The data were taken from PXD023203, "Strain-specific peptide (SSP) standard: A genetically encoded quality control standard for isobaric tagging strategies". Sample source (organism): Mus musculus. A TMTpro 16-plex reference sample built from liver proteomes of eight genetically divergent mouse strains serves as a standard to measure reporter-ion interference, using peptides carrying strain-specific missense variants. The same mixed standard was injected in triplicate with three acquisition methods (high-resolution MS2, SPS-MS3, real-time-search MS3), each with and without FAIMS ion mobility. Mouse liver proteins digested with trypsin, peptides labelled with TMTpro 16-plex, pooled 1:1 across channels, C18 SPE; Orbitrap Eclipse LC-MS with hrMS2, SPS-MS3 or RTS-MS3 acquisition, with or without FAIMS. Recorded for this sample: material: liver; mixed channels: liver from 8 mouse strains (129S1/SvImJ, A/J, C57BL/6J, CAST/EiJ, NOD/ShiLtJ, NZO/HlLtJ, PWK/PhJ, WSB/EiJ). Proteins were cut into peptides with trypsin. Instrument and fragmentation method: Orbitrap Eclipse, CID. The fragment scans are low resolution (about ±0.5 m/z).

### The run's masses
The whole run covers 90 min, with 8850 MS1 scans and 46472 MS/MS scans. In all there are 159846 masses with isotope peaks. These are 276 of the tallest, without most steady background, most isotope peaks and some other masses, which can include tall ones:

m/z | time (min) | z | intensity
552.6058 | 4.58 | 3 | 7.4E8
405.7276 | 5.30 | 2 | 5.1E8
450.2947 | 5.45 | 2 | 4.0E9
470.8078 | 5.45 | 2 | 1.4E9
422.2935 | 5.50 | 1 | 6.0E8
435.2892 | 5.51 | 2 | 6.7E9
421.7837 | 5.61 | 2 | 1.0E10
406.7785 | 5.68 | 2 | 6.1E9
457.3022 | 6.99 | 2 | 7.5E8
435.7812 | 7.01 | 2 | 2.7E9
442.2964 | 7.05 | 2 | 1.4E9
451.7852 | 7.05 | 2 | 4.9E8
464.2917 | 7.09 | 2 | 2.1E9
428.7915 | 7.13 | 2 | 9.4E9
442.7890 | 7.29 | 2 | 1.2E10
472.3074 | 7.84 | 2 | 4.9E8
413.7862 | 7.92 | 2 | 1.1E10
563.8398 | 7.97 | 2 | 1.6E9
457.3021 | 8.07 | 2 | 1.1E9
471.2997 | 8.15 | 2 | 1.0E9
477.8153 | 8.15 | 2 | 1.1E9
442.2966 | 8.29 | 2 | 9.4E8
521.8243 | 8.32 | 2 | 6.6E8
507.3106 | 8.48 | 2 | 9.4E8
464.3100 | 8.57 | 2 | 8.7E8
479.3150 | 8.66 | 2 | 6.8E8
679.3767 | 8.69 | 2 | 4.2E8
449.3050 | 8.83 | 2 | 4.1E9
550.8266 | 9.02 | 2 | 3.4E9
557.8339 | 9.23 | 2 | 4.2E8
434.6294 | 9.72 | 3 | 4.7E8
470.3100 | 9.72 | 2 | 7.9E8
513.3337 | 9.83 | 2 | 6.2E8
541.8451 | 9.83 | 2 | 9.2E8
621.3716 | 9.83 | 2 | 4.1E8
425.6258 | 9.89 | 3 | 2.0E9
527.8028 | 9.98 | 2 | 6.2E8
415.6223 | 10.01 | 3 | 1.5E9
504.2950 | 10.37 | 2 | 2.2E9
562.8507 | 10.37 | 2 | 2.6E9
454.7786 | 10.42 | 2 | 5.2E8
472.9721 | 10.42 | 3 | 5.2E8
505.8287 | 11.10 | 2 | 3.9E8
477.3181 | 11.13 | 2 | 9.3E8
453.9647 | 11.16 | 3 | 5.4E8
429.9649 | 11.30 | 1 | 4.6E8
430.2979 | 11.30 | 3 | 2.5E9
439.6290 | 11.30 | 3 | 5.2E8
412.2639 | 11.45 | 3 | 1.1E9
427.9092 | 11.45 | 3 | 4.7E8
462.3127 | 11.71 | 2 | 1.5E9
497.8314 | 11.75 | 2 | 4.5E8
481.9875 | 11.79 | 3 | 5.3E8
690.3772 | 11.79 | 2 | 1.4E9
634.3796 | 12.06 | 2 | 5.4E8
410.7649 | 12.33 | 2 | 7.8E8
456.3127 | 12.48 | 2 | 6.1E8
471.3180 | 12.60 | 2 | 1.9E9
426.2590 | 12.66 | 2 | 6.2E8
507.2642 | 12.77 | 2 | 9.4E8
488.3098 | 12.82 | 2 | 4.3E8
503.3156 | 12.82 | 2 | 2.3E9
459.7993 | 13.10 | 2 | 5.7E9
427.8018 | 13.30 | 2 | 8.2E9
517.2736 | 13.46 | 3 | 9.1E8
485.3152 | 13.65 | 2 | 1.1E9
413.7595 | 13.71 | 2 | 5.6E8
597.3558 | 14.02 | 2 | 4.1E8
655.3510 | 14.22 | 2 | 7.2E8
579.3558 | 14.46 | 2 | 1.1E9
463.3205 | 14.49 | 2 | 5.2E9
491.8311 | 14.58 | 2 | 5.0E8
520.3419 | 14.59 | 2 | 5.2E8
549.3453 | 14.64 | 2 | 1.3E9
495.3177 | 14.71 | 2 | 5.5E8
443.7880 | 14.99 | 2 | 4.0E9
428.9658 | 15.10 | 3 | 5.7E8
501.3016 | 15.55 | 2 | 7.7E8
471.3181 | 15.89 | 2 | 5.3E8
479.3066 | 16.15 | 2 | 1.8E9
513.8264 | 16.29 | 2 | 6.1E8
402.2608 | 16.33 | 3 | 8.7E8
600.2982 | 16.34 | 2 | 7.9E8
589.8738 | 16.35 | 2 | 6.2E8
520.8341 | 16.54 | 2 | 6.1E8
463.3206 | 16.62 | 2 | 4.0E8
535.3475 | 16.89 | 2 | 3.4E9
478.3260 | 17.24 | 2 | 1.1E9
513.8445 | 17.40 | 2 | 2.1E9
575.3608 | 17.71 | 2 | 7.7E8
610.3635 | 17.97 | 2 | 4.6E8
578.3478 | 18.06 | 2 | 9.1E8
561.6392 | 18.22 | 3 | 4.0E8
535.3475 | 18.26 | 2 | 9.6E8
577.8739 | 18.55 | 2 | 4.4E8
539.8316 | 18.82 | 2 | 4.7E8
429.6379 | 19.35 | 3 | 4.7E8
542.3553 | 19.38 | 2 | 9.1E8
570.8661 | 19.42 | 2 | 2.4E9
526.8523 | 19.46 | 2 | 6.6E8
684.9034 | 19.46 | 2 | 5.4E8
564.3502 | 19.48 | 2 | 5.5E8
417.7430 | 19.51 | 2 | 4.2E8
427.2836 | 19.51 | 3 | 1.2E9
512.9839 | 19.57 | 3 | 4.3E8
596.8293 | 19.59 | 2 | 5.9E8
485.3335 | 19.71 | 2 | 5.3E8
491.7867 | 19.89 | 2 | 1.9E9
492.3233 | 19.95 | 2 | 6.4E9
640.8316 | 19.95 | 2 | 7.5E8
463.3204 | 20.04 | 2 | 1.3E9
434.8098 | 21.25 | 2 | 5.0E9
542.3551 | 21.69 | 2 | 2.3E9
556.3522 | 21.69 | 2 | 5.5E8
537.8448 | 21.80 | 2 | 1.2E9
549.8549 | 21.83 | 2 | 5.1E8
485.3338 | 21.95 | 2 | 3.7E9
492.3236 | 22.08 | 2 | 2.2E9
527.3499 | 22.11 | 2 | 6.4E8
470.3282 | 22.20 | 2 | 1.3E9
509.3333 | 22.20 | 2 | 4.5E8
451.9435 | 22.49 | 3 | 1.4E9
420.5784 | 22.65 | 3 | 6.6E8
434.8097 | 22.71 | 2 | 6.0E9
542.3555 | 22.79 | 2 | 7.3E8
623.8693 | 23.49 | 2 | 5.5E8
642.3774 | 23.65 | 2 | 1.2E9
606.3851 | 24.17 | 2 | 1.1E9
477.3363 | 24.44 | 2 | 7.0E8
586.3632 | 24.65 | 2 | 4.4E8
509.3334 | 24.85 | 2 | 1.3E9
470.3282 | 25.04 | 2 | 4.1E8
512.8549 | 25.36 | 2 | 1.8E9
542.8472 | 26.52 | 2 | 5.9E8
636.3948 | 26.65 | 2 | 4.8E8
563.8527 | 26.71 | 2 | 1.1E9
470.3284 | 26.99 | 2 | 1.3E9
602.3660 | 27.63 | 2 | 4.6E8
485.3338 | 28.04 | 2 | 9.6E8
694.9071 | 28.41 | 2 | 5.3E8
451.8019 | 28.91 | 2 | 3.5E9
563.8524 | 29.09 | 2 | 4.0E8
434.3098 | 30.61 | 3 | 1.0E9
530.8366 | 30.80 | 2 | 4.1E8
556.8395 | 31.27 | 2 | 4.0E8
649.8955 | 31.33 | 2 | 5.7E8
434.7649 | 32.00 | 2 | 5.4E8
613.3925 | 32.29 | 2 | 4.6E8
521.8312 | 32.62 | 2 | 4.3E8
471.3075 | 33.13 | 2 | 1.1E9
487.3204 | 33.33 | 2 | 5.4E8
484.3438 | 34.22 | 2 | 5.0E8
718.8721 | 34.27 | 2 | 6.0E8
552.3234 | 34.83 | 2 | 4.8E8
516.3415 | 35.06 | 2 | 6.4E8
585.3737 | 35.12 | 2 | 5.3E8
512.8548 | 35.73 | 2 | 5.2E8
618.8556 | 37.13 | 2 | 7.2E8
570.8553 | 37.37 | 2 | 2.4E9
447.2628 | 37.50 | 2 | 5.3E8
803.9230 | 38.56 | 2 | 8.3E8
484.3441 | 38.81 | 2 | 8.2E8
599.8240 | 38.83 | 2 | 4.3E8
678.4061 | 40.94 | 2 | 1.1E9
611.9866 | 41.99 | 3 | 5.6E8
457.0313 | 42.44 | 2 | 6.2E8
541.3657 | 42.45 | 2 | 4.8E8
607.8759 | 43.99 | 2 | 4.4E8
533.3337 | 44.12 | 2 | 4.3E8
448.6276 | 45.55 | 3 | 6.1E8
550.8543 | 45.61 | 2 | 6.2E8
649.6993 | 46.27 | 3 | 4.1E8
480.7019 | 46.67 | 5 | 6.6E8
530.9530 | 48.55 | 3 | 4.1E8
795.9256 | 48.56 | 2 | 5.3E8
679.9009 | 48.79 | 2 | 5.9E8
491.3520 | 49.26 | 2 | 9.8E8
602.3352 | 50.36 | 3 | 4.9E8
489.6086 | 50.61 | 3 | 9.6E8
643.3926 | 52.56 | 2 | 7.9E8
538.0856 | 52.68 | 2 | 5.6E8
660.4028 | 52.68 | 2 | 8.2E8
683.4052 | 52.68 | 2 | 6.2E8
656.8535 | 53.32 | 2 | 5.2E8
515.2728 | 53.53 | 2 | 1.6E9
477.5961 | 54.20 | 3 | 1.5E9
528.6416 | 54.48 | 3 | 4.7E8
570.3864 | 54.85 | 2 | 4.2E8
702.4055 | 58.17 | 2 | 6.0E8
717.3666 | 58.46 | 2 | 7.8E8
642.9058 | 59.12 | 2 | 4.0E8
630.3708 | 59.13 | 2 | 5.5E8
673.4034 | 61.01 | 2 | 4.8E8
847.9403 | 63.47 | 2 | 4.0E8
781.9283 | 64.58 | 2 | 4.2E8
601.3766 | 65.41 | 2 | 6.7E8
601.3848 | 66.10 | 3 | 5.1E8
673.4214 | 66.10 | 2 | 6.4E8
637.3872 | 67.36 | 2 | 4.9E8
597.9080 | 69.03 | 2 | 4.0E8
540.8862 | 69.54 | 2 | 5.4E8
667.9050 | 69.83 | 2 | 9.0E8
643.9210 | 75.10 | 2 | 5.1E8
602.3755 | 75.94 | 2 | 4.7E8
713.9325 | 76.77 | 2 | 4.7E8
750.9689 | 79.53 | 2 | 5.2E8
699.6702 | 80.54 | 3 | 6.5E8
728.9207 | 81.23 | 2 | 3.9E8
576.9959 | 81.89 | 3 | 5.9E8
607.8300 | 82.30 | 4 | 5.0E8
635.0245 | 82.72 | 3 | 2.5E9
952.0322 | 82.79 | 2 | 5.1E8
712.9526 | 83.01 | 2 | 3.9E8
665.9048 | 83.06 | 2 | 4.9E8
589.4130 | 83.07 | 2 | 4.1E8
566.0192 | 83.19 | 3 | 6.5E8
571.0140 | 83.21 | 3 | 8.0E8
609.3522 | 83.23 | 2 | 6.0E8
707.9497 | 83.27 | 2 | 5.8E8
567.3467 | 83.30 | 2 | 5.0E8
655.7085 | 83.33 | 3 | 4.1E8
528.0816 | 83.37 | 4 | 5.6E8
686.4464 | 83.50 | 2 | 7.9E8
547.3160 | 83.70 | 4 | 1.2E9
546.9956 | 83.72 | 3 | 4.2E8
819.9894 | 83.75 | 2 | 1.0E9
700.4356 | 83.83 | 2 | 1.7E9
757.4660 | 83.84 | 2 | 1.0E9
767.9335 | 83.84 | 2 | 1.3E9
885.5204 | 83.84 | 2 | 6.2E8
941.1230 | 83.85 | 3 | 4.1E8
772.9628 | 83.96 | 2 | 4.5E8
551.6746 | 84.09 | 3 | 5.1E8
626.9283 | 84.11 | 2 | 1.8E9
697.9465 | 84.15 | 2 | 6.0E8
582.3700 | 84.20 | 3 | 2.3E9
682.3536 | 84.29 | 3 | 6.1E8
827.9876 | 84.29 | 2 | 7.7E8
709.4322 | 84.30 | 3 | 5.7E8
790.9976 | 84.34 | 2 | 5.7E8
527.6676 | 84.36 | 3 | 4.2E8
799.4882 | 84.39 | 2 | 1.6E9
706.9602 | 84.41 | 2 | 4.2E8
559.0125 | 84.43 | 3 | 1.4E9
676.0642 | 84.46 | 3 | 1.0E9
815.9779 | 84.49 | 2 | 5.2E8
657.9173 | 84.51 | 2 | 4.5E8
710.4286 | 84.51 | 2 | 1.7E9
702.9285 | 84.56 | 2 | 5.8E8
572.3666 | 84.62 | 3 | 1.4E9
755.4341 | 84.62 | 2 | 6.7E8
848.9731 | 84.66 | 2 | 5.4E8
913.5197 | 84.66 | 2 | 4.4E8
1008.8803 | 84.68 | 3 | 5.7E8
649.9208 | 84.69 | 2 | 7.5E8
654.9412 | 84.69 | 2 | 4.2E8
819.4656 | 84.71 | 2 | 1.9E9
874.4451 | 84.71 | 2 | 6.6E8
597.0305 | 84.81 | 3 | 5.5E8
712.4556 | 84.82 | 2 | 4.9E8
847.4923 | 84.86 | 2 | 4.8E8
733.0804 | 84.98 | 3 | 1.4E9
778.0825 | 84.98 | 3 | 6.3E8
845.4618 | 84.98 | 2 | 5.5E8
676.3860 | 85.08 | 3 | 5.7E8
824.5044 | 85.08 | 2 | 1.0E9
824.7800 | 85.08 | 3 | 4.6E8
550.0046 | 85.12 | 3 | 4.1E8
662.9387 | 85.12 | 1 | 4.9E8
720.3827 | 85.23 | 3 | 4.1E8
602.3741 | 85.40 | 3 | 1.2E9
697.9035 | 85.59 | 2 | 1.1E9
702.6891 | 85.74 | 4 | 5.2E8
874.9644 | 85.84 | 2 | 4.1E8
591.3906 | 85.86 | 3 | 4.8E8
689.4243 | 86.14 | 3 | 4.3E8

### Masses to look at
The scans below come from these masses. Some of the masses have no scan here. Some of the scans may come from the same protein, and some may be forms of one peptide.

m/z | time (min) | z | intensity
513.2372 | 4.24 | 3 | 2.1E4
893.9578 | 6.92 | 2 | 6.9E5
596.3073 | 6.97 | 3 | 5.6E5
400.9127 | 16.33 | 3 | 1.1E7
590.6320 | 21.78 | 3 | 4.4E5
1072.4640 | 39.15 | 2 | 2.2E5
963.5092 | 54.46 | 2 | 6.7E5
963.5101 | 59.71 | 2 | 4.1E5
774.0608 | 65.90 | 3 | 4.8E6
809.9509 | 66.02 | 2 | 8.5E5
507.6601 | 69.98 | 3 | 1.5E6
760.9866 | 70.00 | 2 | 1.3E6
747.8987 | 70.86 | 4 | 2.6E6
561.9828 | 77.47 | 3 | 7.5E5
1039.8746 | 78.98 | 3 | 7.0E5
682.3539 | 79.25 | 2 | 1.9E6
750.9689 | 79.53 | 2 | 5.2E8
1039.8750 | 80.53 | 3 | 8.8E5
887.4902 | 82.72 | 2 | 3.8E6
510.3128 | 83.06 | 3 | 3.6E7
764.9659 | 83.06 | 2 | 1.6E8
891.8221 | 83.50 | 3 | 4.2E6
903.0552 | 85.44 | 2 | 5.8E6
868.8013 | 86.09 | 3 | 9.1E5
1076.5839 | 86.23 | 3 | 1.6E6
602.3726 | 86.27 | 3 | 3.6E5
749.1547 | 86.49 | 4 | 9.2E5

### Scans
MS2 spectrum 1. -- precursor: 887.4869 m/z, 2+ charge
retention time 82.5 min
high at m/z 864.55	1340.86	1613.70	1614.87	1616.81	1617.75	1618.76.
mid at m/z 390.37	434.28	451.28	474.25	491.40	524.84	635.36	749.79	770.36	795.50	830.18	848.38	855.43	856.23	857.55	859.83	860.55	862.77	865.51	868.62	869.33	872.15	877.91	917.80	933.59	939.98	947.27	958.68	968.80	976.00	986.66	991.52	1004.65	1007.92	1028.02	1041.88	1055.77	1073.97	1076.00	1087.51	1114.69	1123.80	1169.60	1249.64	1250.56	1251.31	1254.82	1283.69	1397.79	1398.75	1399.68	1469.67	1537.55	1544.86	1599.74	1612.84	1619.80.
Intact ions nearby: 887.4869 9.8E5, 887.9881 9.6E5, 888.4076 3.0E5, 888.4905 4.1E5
Ions assigned:
mz,ion
474.25,y4
770.36,y7
857.55,y8
958.68,y9
1340.86,y13
434.28,b1
491.40,b2
917.80,b6
1004.65,b7
1599.74,b13
1169.60,y11-NH3
986.66,b7-H2O
1283.69,y12 or b10-NH3
Leading candidate: (tmtpro)-EGPS(fo)LTSPAQVLSR
Reliability: 0.75
Next best: (tmtpro)-EGPSLT(fo)SPAQVLSR, probability 0.10
The doubt is over which residue is modified.

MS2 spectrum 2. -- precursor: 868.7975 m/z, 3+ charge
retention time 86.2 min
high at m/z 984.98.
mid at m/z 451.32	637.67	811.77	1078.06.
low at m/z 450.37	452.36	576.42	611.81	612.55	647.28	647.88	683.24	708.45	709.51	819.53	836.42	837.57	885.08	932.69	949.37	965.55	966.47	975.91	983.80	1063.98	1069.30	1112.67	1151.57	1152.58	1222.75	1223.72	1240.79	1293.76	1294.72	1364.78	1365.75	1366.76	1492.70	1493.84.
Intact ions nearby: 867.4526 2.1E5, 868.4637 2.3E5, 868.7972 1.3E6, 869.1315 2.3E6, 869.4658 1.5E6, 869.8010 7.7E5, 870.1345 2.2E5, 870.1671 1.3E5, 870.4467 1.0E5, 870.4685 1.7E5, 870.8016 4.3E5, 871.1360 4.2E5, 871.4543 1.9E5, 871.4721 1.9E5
Ions assigned:
mz,ion
451.32,y1
637.67,y2
708.45,y3
836.42,y4
983.80,y5
1151.57,b7
611.81,b8++
1293.76,b9
1364.78,b10
885.08,b13++
984.98,b15++
811.77,b12++ or y11-H2O++
452.36,y1 isotope
709.51,y3 isotope
837.57,y4 isotope
1152.58,b7 isotope
Leading candidate: (tmtpro)-TMLDSLWAAAQEFQAWK(tmtpro)
Reliability: 0.99

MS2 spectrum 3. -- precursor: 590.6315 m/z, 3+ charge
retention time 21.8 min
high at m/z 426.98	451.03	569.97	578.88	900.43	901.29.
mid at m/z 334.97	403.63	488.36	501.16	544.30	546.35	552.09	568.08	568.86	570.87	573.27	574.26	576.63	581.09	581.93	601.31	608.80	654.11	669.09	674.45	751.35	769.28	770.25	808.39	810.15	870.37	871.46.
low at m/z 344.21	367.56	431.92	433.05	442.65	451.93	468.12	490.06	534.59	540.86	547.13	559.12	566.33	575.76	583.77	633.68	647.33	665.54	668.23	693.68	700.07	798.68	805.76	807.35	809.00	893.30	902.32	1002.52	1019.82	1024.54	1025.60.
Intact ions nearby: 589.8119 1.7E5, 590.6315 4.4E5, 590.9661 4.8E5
Ions assigned:
mz,ion
334.97,y2
573.27,y4
674.45,y5
900.43,y7
451.03,y7++
501.16,y8++
552.09,y9++
468.12,b1
581.09,b2
668.23,b3
769.28,b4
870.37,b5
751.35,b4-H2O
770.25,b4 isotope
Leading candidate: (tmtpro)-YLSTTPETTHC(cam)R
Reliability: 0.99

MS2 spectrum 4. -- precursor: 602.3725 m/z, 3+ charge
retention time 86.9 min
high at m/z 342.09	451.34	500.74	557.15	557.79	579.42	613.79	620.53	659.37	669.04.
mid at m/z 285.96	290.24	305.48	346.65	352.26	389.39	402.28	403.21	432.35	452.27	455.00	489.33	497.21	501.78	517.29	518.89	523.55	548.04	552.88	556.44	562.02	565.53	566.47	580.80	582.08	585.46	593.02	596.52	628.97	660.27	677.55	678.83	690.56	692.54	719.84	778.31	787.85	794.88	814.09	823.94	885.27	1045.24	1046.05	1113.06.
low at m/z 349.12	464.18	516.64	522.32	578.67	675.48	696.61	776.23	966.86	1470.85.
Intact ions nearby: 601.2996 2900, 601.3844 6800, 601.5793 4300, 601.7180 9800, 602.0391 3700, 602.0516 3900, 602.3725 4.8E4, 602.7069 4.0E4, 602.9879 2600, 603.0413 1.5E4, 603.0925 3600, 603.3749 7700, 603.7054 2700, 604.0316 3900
Ions assigned:
mz,ion
451.34,y1
579.42,y2
290.24,y2++
692.54,y3
489.33,b2
500.74,b7++
557.79,b8++
613.79,b9++
675.48,y3-NH3
669.04,b10-H2O++
659.37,b4 or y9++
596.52,parent-H2O+++
452.27,y1 isotope
Leading candidate: (tmtpro)-AIGLPEDLIQK(tmtpro)
Reliability: 0.99

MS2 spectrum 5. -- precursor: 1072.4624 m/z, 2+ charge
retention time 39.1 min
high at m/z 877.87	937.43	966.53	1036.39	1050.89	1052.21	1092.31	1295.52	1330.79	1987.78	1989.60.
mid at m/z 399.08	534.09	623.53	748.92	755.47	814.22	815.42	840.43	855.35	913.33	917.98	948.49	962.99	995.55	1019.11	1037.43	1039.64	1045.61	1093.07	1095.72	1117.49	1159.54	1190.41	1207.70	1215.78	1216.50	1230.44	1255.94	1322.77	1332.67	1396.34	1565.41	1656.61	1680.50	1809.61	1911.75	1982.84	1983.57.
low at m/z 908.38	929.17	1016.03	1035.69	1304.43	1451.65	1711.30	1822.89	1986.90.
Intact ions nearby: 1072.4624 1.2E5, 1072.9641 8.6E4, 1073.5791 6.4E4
Ions assigned:
mz,ion
814.22,y6
929.17,y7
1092.31,y8
1451.65,y11
937.43,b5
1052.21,b6
1656.61,b10
1190.41,y9-NH3
1304.43,y10-H2O
1565.41,y12-NH3
534.09,a2
815.42,y6 isotope
Leading candidate: (tmtpro)-QEMEDDYDYYGQQR
Reliability: 0.99

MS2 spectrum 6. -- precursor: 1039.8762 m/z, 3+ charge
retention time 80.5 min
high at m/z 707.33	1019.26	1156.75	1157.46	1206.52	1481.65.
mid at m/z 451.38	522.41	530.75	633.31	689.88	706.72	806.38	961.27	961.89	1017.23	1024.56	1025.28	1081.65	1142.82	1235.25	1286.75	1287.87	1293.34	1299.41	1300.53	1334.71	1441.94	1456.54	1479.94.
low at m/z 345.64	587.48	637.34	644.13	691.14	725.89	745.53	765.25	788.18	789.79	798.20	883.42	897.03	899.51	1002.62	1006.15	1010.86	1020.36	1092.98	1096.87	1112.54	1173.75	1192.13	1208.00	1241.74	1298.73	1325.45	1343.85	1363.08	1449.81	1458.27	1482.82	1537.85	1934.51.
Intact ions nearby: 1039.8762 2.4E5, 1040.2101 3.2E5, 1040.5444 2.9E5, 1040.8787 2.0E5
Ions assigned:
mz,ion
451.38,y1
522.41,y2
707.33,y4
806.38,y5
1081.65,y7
1235.25,y19++
530.75,b7++
1173.75,b8
587.48,b8++
1286.75,b9
644.13,b9++
1449.81,b10
897.03,b13++
961.89,b14++
1019.26,b15++
1156.75,b17++
1206.52,b18++
1298.73,b20++
633.31,y3-NH3
1287.87,b9 isotope
Leading candidate: (tmtpro)-TSRPENAIIYS(fo)NNEDFQVGQAK(tmtpro)
Reliability: 0.85

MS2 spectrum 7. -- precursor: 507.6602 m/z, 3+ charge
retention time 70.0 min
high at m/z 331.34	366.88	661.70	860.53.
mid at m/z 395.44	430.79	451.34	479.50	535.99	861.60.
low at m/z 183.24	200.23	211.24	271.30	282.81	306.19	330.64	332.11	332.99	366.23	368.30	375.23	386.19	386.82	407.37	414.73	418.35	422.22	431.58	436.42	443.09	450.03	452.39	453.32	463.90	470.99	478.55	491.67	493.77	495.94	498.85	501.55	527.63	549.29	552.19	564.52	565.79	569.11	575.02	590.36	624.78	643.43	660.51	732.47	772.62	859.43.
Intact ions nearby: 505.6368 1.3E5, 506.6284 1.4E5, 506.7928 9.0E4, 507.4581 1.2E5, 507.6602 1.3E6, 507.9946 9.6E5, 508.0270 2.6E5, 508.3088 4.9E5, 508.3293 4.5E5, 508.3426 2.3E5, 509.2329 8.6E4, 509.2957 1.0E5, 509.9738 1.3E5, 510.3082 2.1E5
Ions assigned:
mz,ion
451.34,y1
564.52,y2
661.70,y3
395.44,y4++
590.36,b3
331.34,b4++
732.47,b5
366.88,b5++
479.50,b7++
535.99,b8++
430.79,y5++ or b6++
860.53,y5 or b6
452.39,y1 isotope
Leading candidate: (tmtpro)-LTAAAQPLK(tmtpro)
Reliability: 0.99

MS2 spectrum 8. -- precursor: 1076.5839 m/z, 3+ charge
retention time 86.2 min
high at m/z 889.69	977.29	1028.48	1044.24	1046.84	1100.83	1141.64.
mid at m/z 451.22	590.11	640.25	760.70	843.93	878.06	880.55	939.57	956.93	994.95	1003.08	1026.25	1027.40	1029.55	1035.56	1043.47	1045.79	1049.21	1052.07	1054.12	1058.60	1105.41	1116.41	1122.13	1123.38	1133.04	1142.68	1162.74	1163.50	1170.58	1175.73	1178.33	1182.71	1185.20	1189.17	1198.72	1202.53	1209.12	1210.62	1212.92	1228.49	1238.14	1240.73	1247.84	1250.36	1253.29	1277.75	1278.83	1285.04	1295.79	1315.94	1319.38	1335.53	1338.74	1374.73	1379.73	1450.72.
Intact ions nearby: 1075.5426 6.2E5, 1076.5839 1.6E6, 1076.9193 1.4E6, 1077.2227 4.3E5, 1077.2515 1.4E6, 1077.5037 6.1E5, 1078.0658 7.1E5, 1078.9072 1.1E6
Ions assigned:
mz,ion
1028.48,y10
1141.64,y11
1240.73,y12
1450.72,y14
1278.83,b9
889.69,b13++
994.95,b15++
1044.24,b16++
1100.83,b17++
1277.75,b20++
1335.53,b21++
1029.55,y10 isotope
1142.68,y11 isotope
Leading candidate: (tmtpro)-HVPEEVLAVLEQEPIVLPAWDPMGALA
Reliability: 0.90

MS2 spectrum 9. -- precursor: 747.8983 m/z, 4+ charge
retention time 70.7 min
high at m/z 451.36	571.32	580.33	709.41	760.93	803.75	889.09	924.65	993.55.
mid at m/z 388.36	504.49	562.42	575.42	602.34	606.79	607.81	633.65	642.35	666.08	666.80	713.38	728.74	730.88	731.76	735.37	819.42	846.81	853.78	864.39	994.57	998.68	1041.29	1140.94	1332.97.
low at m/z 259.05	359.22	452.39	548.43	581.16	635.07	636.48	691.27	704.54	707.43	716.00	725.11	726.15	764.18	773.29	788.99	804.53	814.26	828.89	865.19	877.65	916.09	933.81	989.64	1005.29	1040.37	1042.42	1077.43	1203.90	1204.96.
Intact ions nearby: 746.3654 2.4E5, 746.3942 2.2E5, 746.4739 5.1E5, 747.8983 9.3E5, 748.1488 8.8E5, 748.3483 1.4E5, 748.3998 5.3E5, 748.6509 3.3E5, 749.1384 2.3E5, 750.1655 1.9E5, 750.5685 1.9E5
Ions assigned:
mz,ion
451.36,y1
580.33,y2
709.41,y3
571.32,y4++
642.35,y6++
828.89,y9++
998.68,y12++
666.08,y12+++
636.48,b3
735.37,b4
864.39,b5
993.55,b6
602.34,b8++
666.80,b9++
731.76,b10++
788.99,b11++
853.78,b12++
889.09,b13++
924.65,b14++
1140.94,b15++
562.42,y2-H2O
989.64,y12-H2O++
633.65,y11+++ or y6-H2O++
452.39,y1 isotope
581.16,y2 isotope
994.57,b6 isotope
Leading candidate: (tmtpro)-TETVEEPLEEDEAAK(tmtpro)EEK(tmtpro)
Reliability: 0.99

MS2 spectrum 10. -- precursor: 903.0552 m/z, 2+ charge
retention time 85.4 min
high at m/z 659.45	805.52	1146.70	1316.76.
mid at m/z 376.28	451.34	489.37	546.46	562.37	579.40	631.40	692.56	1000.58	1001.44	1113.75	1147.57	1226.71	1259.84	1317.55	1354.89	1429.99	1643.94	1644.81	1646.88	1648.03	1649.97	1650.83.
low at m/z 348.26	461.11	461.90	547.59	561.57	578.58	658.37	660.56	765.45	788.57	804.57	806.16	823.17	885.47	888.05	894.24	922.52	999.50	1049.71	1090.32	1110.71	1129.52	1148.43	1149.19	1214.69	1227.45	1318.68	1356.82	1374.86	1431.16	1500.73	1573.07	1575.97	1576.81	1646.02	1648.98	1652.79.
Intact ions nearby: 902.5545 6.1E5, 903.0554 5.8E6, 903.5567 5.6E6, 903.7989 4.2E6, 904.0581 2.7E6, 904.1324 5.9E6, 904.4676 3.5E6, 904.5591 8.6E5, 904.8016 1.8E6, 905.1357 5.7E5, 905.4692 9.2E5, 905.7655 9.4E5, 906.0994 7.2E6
The same neutral mass as scan 4, in a different charge state, but 2 min earlier. Shared peaks include that scan's b2, y1, y2 and y3.
Ions assigned:
mz,ion
451.34,y1
579.40,y2
692.56,y3
805.52,y4
1049.71,y6
1146.70,y7
1259.84,y8
1316.76,y9
1429.99,y10
376.28,b1
489.37,b2
546.46,b3
659.45,b4
885.47,b6
1000.58,b7
1113.75,b8
1226.71,b9
1354.89,b10
562.37,y2-NH3
788.57,y4-NH3
348.26,a1
631.40,a4
894.24,parent-H2O++
547.59,b3 isotope
660.56,b4 isotope
1001.44,b7 isotope
1147.57,y7 isotope
1431.16,y10 isotope
Leading candidate: (tmtpro)-AIGLPEDLIQK(tmtpro)
Reliability: 0.99

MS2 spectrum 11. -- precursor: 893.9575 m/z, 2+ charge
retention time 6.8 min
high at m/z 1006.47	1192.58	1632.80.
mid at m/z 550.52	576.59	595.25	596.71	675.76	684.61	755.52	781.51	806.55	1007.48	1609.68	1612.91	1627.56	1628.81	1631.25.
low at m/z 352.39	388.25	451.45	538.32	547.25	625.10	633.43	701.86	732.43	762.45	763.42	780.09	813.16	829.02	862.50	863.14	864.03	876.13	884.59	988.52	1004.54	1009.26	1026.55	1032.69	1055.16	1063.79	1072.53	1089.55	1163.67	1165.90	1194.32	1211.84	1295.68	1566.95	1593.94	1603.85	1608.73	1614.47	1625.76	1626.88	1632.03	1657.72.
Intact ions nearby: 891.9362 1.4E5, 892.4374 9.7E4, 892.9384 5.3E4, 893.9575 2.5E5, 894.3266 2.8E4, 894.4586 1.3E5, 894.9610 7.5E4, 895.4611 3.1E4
Ions assigned:
mz,ion
451.45,y1
538.32,y2
595.25,y3
781.51,y5
684.61,y10++
633.43,b3
762.45,b4
1006.47,b6
1192.58,b8
596.71,b8++
763.42,y5-H2O
988.52,b6-H2O
Leading candidate: (tmtpro)-DRGEEDADGSK(tmtpro)
Reliability: 0.99

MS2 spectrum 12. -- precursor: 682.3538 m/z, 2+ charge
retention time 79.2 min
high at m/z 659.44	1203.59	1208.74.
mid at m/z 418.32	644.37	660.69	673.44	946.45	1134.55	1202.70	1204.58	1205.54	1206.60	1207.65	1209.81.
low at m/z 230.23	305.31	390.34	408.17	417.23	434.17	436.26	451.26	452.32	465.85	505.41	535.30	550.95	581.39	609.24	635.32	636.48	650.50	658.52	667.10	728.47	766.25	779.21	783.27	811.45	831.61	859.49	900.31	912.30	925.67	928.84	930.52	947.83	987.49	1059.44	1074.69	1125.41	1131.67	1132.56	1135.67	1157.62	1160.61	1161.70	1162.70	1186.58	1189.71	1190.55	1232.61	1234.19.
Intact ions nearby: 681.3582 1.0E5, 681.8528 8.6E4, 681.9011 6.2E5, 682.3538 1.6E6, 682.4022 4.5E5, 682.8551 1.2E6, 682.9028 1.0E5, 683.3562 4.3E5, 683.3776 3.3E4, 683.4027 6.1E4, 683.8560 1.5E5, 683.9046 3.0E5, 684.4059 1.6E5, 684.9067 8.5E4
Ions assigned:
mz,ion
783.27,y7
946.45,y8
418.32,b1
581.39,b2
728.47,b3
859.49,b4
930.52,b5
987.49,b6
1074.69,b7
1189.71,b8
417.23,y4-NH3
766.25,y7-NH3
390.34,a1
673.44,parent-H2O++
1190.55,b8 isotope
Leading candidate: (tmtpro)-IYFMAGSS(fo)R
Reliability: 0.75
Next best: (tmtpro)-IYFMAGS(fo)SR, probability 0.15
The doubt is over which residue is modified.

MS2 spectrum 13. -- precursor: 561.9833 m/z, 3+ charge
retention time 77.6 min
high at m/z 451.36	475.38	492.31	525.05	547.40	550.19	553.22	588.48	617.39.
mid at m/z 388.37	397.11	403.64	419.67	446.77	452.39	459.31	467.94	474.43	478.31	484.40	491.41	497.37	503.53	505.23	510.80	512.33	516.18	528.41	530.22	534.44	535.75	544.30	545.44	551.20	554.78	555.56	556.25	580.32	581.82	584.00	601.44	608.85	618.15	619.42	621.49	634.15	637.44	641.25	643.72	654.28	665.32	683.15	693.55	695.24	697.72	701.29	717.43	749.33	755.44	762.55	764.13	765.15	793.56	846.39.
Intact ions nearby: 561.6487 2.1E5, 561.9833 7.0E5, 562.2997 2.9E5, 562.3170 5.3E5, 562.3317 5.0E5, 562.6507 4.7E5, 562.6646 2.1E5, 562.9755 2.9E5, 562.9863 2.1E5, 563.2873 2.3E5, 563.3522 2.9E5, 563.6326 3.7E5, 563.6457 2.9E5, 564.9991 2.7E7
Ions assigned:
mz,ion
474.43,y4
701.29,y6
484.40,y8++
475.38,b2
717.43,b4
846.39,b5
492.31,b6++
755.44,b11++
588.48,b3 or y5
556.25,parent-H2O+++
Leading candidate: (tmtpro)-IGLEEHLNALDR
Reliability: 0.99

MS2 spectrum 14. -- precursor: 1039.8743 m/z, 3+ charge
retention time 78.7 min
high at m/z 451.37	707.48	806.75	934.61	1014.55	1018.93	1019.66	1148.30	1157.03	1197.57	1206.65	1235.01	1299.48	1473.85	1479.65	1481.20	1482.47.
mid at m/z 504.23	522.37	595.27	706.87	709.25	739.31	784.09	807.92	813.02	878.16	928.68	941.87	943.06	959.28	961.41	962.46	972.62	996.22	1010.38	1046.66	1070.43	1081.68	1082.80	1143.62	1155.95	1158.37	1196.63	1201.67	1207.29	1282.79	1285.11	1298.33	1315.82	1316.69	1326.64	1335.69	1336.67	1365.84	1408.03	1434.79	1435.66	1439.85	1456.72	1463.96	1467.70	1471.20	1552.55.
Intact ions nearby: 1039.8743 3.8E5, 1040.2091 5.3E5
Ions assigned:
mz,ion
451.37,y1
522.37,y2
707.48,y4
934.61,y6
1081.68,y7
1196.63,y8
1439.85,y10
959.28,y14++
1299.48,y20++
1201.67,b8
961.41,b14++
1018.93,b15++
1157.03,b17++
1235.01,b19++
1082.80,y7 isotope
Leading candidate: (tmtpro)-TS(fo)RPENAIIYSNNEDFQVGQAK(tmtpro)
Reliability: 0.45
Next best: (tmtpro)-T(fo)SRPENAIIYSNNEDFQVGQAK(tmtpro), probability 0.35
The doubt is over which residue is modified.

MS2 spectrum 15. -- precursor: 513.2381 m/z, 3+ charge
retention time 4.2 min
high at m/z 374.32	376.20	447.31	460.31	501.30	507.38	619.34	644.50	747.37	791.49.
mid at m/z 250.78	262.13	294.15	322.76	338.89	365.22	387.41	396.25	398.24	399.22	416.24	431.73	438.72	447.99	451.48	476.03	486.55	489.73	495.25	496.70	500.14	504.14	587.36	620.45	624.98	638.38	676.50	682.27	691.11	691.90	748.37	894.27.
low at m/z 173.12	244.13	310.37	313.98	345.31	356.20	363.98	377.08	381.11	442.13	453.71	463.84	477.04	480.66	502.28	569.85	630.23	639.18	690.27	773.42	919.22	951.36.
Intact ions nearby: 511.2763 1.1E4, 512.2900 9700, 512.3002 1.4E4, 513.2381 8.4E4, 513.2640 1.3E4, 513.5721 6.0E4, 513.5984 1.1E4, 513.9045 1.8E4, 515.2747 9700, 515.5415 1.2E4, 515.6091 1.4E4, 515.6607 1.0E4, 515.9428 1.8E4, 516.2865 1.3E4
Ions assigned:
mz,ion
262.13,y2
399.22,y3
500.14,y4
250.78,y4++
587.36,y5
294.15,y5++
644.50,y6
322.76,y6++
747.37,y7
374.32,y7++
431.73,y8++
460.31,y9++
376.20,b1
447.31,b2
619.34,b4
676.50,b5
338.89,b5++
791.49,b6
396.25,b6++
894.27,b7
447.99,b7++
951.36,b8
682.27,b12++
773.42,b6-H2O
387.41,b6-H2O++
438.72,b7-H2O++
507.38,parent-H2O+++
377.08,b1 isotope
620.45,b4 isotope
748.37,y7 isotope
Leading candidate: (tmtpro)-AAGDGDCGSTHSR
Reliability: 0.99

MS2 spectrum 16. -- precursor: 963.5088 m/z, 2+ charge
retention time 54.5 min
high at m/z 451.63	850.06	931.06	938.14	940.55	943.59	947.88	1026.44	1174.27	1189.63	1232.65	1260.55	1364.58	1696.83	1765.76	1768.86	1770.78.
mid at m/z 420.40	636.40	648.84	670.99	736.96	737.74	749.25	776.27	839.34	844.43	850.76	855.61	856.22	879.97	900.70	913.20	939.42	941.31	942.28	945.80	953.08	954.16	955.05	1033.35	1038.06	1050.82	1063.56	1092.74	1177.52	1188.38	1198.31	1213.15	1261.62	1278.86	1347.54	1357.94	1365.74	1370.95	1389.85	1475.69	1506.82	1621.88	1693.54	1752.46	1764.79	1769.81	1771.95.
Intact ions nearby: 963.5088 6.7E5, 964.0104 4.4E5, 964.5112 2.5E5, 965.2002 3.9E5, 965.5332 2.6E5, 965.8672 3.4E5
Ions assigned:
mz,ion
451.63,y1
900.70,y5
1063.56,y6
1177.52,y7
1278.86,y8
1506.82,y10
420.40,b1
749.25,b4
1026.44,b6
1189.63,b7
1260.55,b8
1347.54,b9
1475.69,b10
1261.62,b8 isotope
Leading candidate: (tmtpro)-DIS(fo)TNYYASQK(tmtpro)
Reliability: 0.75

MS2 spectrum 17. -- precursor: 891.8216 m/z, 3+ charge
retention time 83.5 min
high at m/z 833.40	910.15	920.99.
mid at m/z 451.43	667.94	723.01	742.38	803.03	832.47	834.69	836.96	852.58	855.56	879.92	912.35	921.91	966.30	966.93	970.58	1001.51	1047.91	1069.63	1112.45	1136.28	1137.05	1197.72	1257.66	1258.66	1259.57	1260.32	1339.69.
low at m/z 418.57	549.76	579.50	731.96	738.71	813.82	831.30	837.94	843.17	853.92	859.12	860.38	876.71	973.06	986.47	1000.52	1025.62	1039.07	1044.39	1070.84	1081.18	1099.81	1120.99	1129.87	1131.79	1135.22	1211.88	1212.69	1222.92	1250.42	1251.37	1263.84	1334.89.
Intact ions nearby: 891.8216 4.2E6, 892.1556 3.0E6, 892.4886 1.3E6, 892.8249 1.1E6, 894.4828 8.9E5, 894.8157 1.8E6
Ions assigned:
mz,ion
451.43,y1
579.50,y2
742.38,y3
855.56,y4
970.58,y5
1069.63,y6
1197.72,y7
1334.89,y8
667.94,y8++
731.96,y9++
836.96,y11++
920.99,y13++
833.40,b5
1001.51,b7
1339.69,b10
803.03,b12++
852.58,b13++
910.15,b14++
966.93,b15++
1047.91,b16++
1112.45,b17++
723.01,y9-H2O++
1039.07,b16-H2O++
Leading candidate: (tmtpro)-LGQS(fo)DPAPLQHQVDIYQK(tmtpro)
Reliability: 0.85

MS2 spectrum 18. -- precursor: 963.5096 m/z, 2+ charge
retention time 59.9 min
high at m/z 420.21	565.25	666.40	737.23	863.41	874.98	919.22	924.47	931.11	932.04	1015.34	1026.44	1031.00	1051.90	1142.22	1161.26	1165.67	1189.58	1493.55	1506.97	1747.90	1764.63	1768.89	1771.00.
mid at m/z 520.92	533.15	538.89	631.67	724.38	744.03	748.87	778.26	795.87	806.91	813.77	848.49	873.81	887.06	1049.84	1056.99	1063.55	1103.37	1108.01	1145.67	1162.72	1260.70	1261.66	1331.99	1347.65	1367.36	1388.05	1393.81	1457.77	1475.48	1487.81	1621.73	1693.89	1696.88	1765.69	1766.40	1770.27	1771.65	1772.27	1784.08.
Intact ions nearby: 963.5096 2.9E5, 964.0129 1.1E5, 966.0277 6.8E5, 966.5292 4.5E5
Ions assigned:
mz,ion
666.40,y3
1063.55,y6
1393.81,y9
420.21,b1
533.15,b2
863.41,b5
1026.44,b6
1189.58,b7
1347.65,b9
1261.66,y8-NH3
1260.70,b8 or y8-H2O
Leading candidate: (tmtpro)-DIS(fo)TNYYASQK(tmtpro)
Reliability: 0.70
Next best: (tmtpro)-DIST(fo)NYYASQK(tmtpro), probability 0.20
The doubt is over which residue is modified.

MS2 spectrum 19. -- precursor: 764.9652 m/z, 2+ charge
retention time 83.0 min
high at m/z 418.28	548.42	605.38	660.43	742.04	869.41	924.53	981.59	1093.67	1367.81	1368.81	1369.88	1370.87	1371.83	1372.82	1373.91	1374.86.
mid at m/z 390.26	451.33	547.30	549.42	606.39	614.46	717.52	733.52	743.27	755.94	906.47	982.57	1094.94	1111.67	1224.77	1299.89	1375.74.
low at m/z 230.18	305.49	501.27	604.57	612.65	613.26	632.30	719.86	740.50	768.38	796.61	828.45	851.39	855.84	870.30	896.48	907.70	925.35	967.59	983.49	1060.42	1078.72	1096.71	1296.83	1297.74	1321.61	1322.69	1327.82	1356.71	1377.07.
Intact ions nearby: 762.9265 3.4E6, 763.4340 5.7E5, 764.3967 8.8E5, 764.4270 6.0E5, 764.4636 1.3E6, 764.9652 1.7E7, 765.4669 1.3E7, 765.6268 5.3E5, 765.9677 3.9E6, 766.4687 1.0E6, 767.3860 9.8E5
Ions assigned:
mz,ion
451.33,y1
548.42,y2
605.38,y3
768.38,y4
869.41,y5
982.57,y6
1111.67,y7
418.28,b1
547.30,b2
660.43,b3
924.53,b5
981.59,b6
1078.72,b7
851.39,y5-H2O
906.47,b5-H2O
390.26,a1
632.30,a3
733.52,a4
896.48,a5
755.94,parent-H2O++
549.42,y2 isotope
606.39,y3 isotope
870.30,y5 isotope
925.35,b5 isotope
983.49,y6 isotope
Leading candidate: (tmtpro)-LT(fo)ITYGPK(tmtpro)
Reliability: 0.90

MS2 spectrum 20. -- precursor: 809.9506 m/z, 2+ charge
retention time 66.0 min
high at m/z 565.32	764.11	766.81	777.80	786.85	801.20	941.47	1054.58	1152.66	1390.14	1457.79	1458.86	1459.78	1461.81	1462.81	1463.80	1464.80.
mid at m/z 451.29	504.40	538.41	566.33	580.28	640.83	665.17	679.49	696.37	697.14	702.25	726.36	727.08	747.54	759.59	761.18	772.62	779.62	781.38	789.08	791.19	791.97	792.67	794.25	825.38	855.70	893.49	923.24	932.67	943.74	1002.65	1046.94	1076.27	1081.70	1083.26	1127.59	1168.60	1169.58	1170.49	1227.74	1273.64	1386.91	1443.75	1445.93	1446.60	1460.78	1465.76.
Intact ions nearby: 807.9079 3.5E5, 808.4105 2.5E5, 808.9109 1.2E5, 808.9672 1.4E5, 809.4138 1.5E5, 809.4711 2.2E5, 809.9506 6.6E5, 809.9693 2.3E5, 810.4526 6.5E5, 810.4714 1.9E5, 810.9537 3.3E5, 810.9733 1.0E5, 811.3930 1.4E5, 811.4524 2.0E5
Ions assigned:
mz,ion
451.29,y1
565.32,y2
825.38,y4
1227.74,y8
794.25,b5
941.47,b6
1054.58,b7
1168.60,b8
801.20,parent-H2O++
566.33,y2 isotope
1169.58,b8 isotope
Leading candidate: (tmtpro)-SGTS(fo)EFLNK(tmtpro)
Reliability: 0.55
Next best: (tmtpro)-SGT(fo)SEFLNK(tmtpro), probability 0.30
The doubt is over which residue is modified.

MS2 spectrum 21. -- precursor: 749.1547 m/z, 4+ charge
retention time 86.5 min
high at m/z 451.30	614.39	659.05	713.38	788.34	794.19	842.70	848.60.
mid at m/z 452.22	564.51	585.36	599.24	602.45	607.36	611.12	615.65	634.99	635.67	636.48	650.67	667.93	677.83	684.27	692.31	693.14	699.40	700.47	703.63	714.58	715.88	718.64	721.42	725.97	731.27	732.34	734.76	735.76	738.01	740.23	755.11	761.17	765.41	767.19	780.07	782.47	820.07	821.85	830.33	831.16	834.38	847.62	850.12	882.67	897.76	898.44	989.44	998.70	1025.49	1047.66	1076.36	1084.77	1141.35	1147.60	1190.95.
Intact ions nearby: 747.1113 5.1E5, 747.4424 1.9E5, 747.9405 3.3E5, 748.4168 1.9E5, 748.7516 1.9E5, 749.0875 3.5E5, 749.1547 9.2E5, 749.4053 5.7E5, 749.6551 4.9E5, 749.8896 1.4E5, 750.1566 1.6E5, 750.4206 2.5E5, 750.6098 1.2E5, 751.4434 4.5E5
Ions assigned:
mz,ion
451.30,y1
614.39,y2
713.38,y3
780.07,y11++
721.42,b4
834.38,b5
718.64,b11++
1084.77,b18++
1141.35,b19++
1190.95,b20++
998.70,y6 or b16++
452.22,y1 isotope
714.58,y3 isotope
Leading candidate: (tmtpro)-SVTELNGDTITNTMTLGDIVYK(tmtpro)
Reliability: 0.90

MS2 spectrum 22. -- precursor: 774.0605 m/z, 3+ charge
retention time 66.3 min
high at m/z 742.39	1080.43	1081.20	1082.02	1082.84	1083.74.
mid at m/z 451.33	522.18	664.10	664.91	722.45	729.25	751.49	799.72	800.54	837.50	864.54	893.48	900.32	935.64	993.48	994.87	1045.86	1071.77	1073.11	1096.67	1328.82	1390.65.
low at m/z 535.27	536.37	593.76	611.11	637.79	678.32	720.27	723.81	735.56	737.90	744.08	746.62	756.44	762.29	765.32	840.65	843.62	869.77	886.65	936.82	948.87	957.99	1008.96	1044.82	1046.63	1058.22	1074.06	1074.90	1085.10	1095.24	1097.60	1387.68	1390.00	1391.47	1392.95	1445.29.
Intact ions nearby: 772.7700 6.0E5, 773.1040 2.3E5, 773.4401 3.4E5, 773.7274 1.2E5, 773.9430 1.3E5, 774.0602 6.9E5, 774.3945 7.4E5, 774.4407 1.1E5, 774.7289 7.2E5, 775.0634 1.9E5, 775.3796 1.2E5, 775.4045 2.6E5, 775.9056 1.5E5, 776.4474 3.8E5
Ions assigned:
mz,ion
451.33,y1
522.18,y2
722.45,y4
837.50,y5
664.10,y9++
729.25,y10++
893.48,y13++
957.99,y14++
535.27,b2
735.56,b4
993.48,b6
742.39,b10++
799.72,b11++
900.32,b13++
935.64,b14++
864.54,b5 or b12++
Leading candidate: (tmtpro)-TETVEEPLEEDEAAK(tmtpro), carrying a sodium ion in place of a proton (+21.982 Da) at an undetermined site
Reliability: 0.40

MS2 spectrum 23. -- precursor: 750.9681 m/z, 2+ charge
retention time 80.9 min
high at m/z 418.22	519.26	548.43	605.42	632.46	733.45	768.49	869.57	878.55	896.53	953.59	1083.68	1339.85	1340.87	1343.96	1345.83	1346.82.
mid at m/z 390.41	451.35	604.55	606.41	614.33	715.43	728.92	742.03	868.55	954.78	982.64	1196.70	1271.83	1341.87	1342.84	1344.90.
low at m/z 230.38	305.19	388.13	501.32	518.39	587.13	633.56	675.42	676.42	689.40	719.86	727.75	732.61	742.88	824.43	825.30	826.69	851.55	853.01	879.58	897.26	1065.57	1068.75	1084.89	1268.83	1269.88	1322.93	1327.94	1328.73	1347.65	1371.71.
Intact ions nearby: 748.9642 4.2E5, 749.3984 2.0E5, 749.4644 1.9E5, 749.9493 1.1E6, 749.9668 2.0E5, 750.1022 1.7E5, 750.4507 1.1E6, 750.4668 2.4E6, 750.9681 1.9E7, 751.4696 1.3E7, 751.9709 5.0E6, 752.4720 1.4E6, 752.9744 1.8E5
Against scan 19, this peptide measures about 27.99 Da lighter. Recurring here: scan 19's b1, y1, y2, y3, y4, y5 and y6. Shifted by that mass: scan 19's b2 to 519.26, b3 to 632.46, b5 to 896.53, b6 to 953.59, y7 to 1083.68.
Ions assigned:
mz,ion
451.35,y1
548.43,y2
605.42,y3
768.49,y4
869.57,y5
982.64,y6
1083.68,y7
418.22,b1
519.26,b2
632.46,b3
733.45,b4
896.53,b5
953.59,b6
851.55,y5-H2O
1065.57,y7-H2O
501.32,b2-H2O
614.33,b3-H2O
715.43,b4-H2O
878.55,b5-H2O
390.41,a1
604.55,a3
868.55,a5
742.03,parent-H2O++
606.41,y3 isotope
633.56,b3 isotope
954.78,b6 isotope
Leading candidate: (tmtpro)-LTITYGPK(tmtpro)
Reliability: 0.99

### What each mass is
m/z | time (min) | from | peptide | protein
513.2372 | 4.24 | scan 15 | (tmtpro)-AAGDGDCGSTHSR | Tkfc
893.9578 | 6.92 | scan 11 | (tmtpro)-DRGEEDADGSK(tmtpro) | Eif4g1
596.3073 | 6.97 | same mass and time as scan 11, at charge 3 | (tmtpro)-DRGEEDADGSK(tmtpro) | Eif4g1
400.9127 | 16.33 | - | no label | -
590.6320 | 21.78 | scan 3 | (tmtpro)-YLSTTPETTHC(cam)R | Zbtb20
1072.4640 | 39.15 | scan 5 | (tmtpro)-QEMEDDYDYYGQQR | Zbtb20
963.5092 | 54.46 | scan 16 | (tmtpro)-DIS(fo)TNYYASQK(tmtpro) (uncertain) | Hsp90b1, if the peptide is right
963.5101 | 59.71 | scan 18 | (tmtpro)-DIS(fo)TNYYASQK(tmtpro) (site uncertain) | Hsp90b1
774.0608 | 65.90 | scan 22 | (tmtpro)-TETVEEPLEEDEAAK(tmtpro) with a sodium ion in place of a proton (+21.982 Da); the site is not settled (only a guess) | Hsp90b1, if the peptide is right
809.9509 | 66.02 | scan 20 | (tmtpro)-SGTS(fo)EFLNK(tmtpro) (site uncertain) | Hsp90b1
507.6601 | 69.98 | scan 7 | (tmtpro)-LTAAAQPLK(tmtpro) | Tkfc
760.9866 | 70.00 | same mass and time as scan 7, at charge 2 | (tmtpro)-LTAAAQPLK(tmtpro) | Tkfc
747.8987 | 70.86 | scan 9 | (tmtpro)-TETVEEPLEEDEAAK(tmtpro)EEK(tmtpro) | Hsp90b1
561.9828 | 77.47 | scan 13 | (tmtpro)-IGLEEHLNALDR | Tkfc
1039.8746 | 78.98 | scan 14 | (tmtpro)-TS(fo)RPENAIIYSNNEDFQVGQAK(tmtpro) (only a guess) | Tkt, if the peptide is right
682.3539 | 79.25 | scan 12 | (tmtpro)-IYFMAGSS(fo)R (site uncertain) | Hsp90b1
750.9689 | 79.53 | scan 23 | (tmtpro)-LTITYGPK(tmtpro) | Fabp1
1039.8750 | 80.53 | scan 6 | (tmtpro)-TSRPENAIIYS(fo)NNEDFQVGQAK(tmtpro) | Tkt
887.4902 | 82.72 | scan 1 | (tmtpro)-EGPS(fo)LTSPAQVLSR (site uncertain) | Tkfc
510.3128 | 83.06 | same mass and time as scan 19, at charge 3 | (tmtpro)-LT(fo)ITYGPK(tmtpro) | Fabp1
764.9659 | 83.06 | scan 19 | (tmtpro)-LT(fo)ITYGPK(tmtpro) | Fabp1
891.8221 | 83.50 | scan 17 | (tmtpro)-LGQS(fo)DPAPLQHQVDIYQK(tmtpro) | Tkt
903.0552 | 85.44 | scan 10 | (tmtpro)-AIGLPEDLIQK(tmtpro) | Fabp1
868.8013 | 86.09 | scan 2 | (tmtpro)-TMLDSLWAAAQEFQAWK(tmtpro) | Tkfc
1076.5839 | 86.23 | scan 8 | (tmtpro)-HVPEEVLAVLEQEPIVLPAWDPMGALA | Blmh
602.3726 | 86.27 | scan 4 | (tmtpro)-AIGLPEDLIQK(tmtpro) | Fabp1
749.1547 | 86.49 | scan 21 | (tmtpro)-SVTELNGDTITNTMTLGDIVYK(tmtpro) | Fabp1

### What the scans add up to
- Scans 1, 2, 7, 13 and 15: 5 peptides of Triokinase/FMN cyclase (Tkfc, Q8VC30). These scans cover residues 386-410, 421-434, 455-463 and 494-510 of its 578 residues.
- Scans 3 and 5: 2 peptides of Zinc finger and BTB domain-containing protein 20 (Zbtb20, Q8K0L9). These scans cover residues 301-312 and 331-344 of its 741 residues.
- Scans 4, 10, 19, 21 and 23: 3 peptides of Fatty acid-binding protein, liver (Fabp1, P12710). These scans cover residues 21-31, 50-57 and 100-121 of its 127 residues.
- Scans 6 and 17: 2 peptides of Transketolase (Tkt, P40142). These scans cover residues 187-204 and 472-493 of its 623 residues. Scan 14 may belong here too.
- Scans 9, 12, 18 and 20: 4 peptides of Endoplasmin (Hsp90b1, P08113). These scans cover residues 169-177, 286-303, 538-546 and 672-682 of its 802 residues. Scans 16 and 22 may belong here too.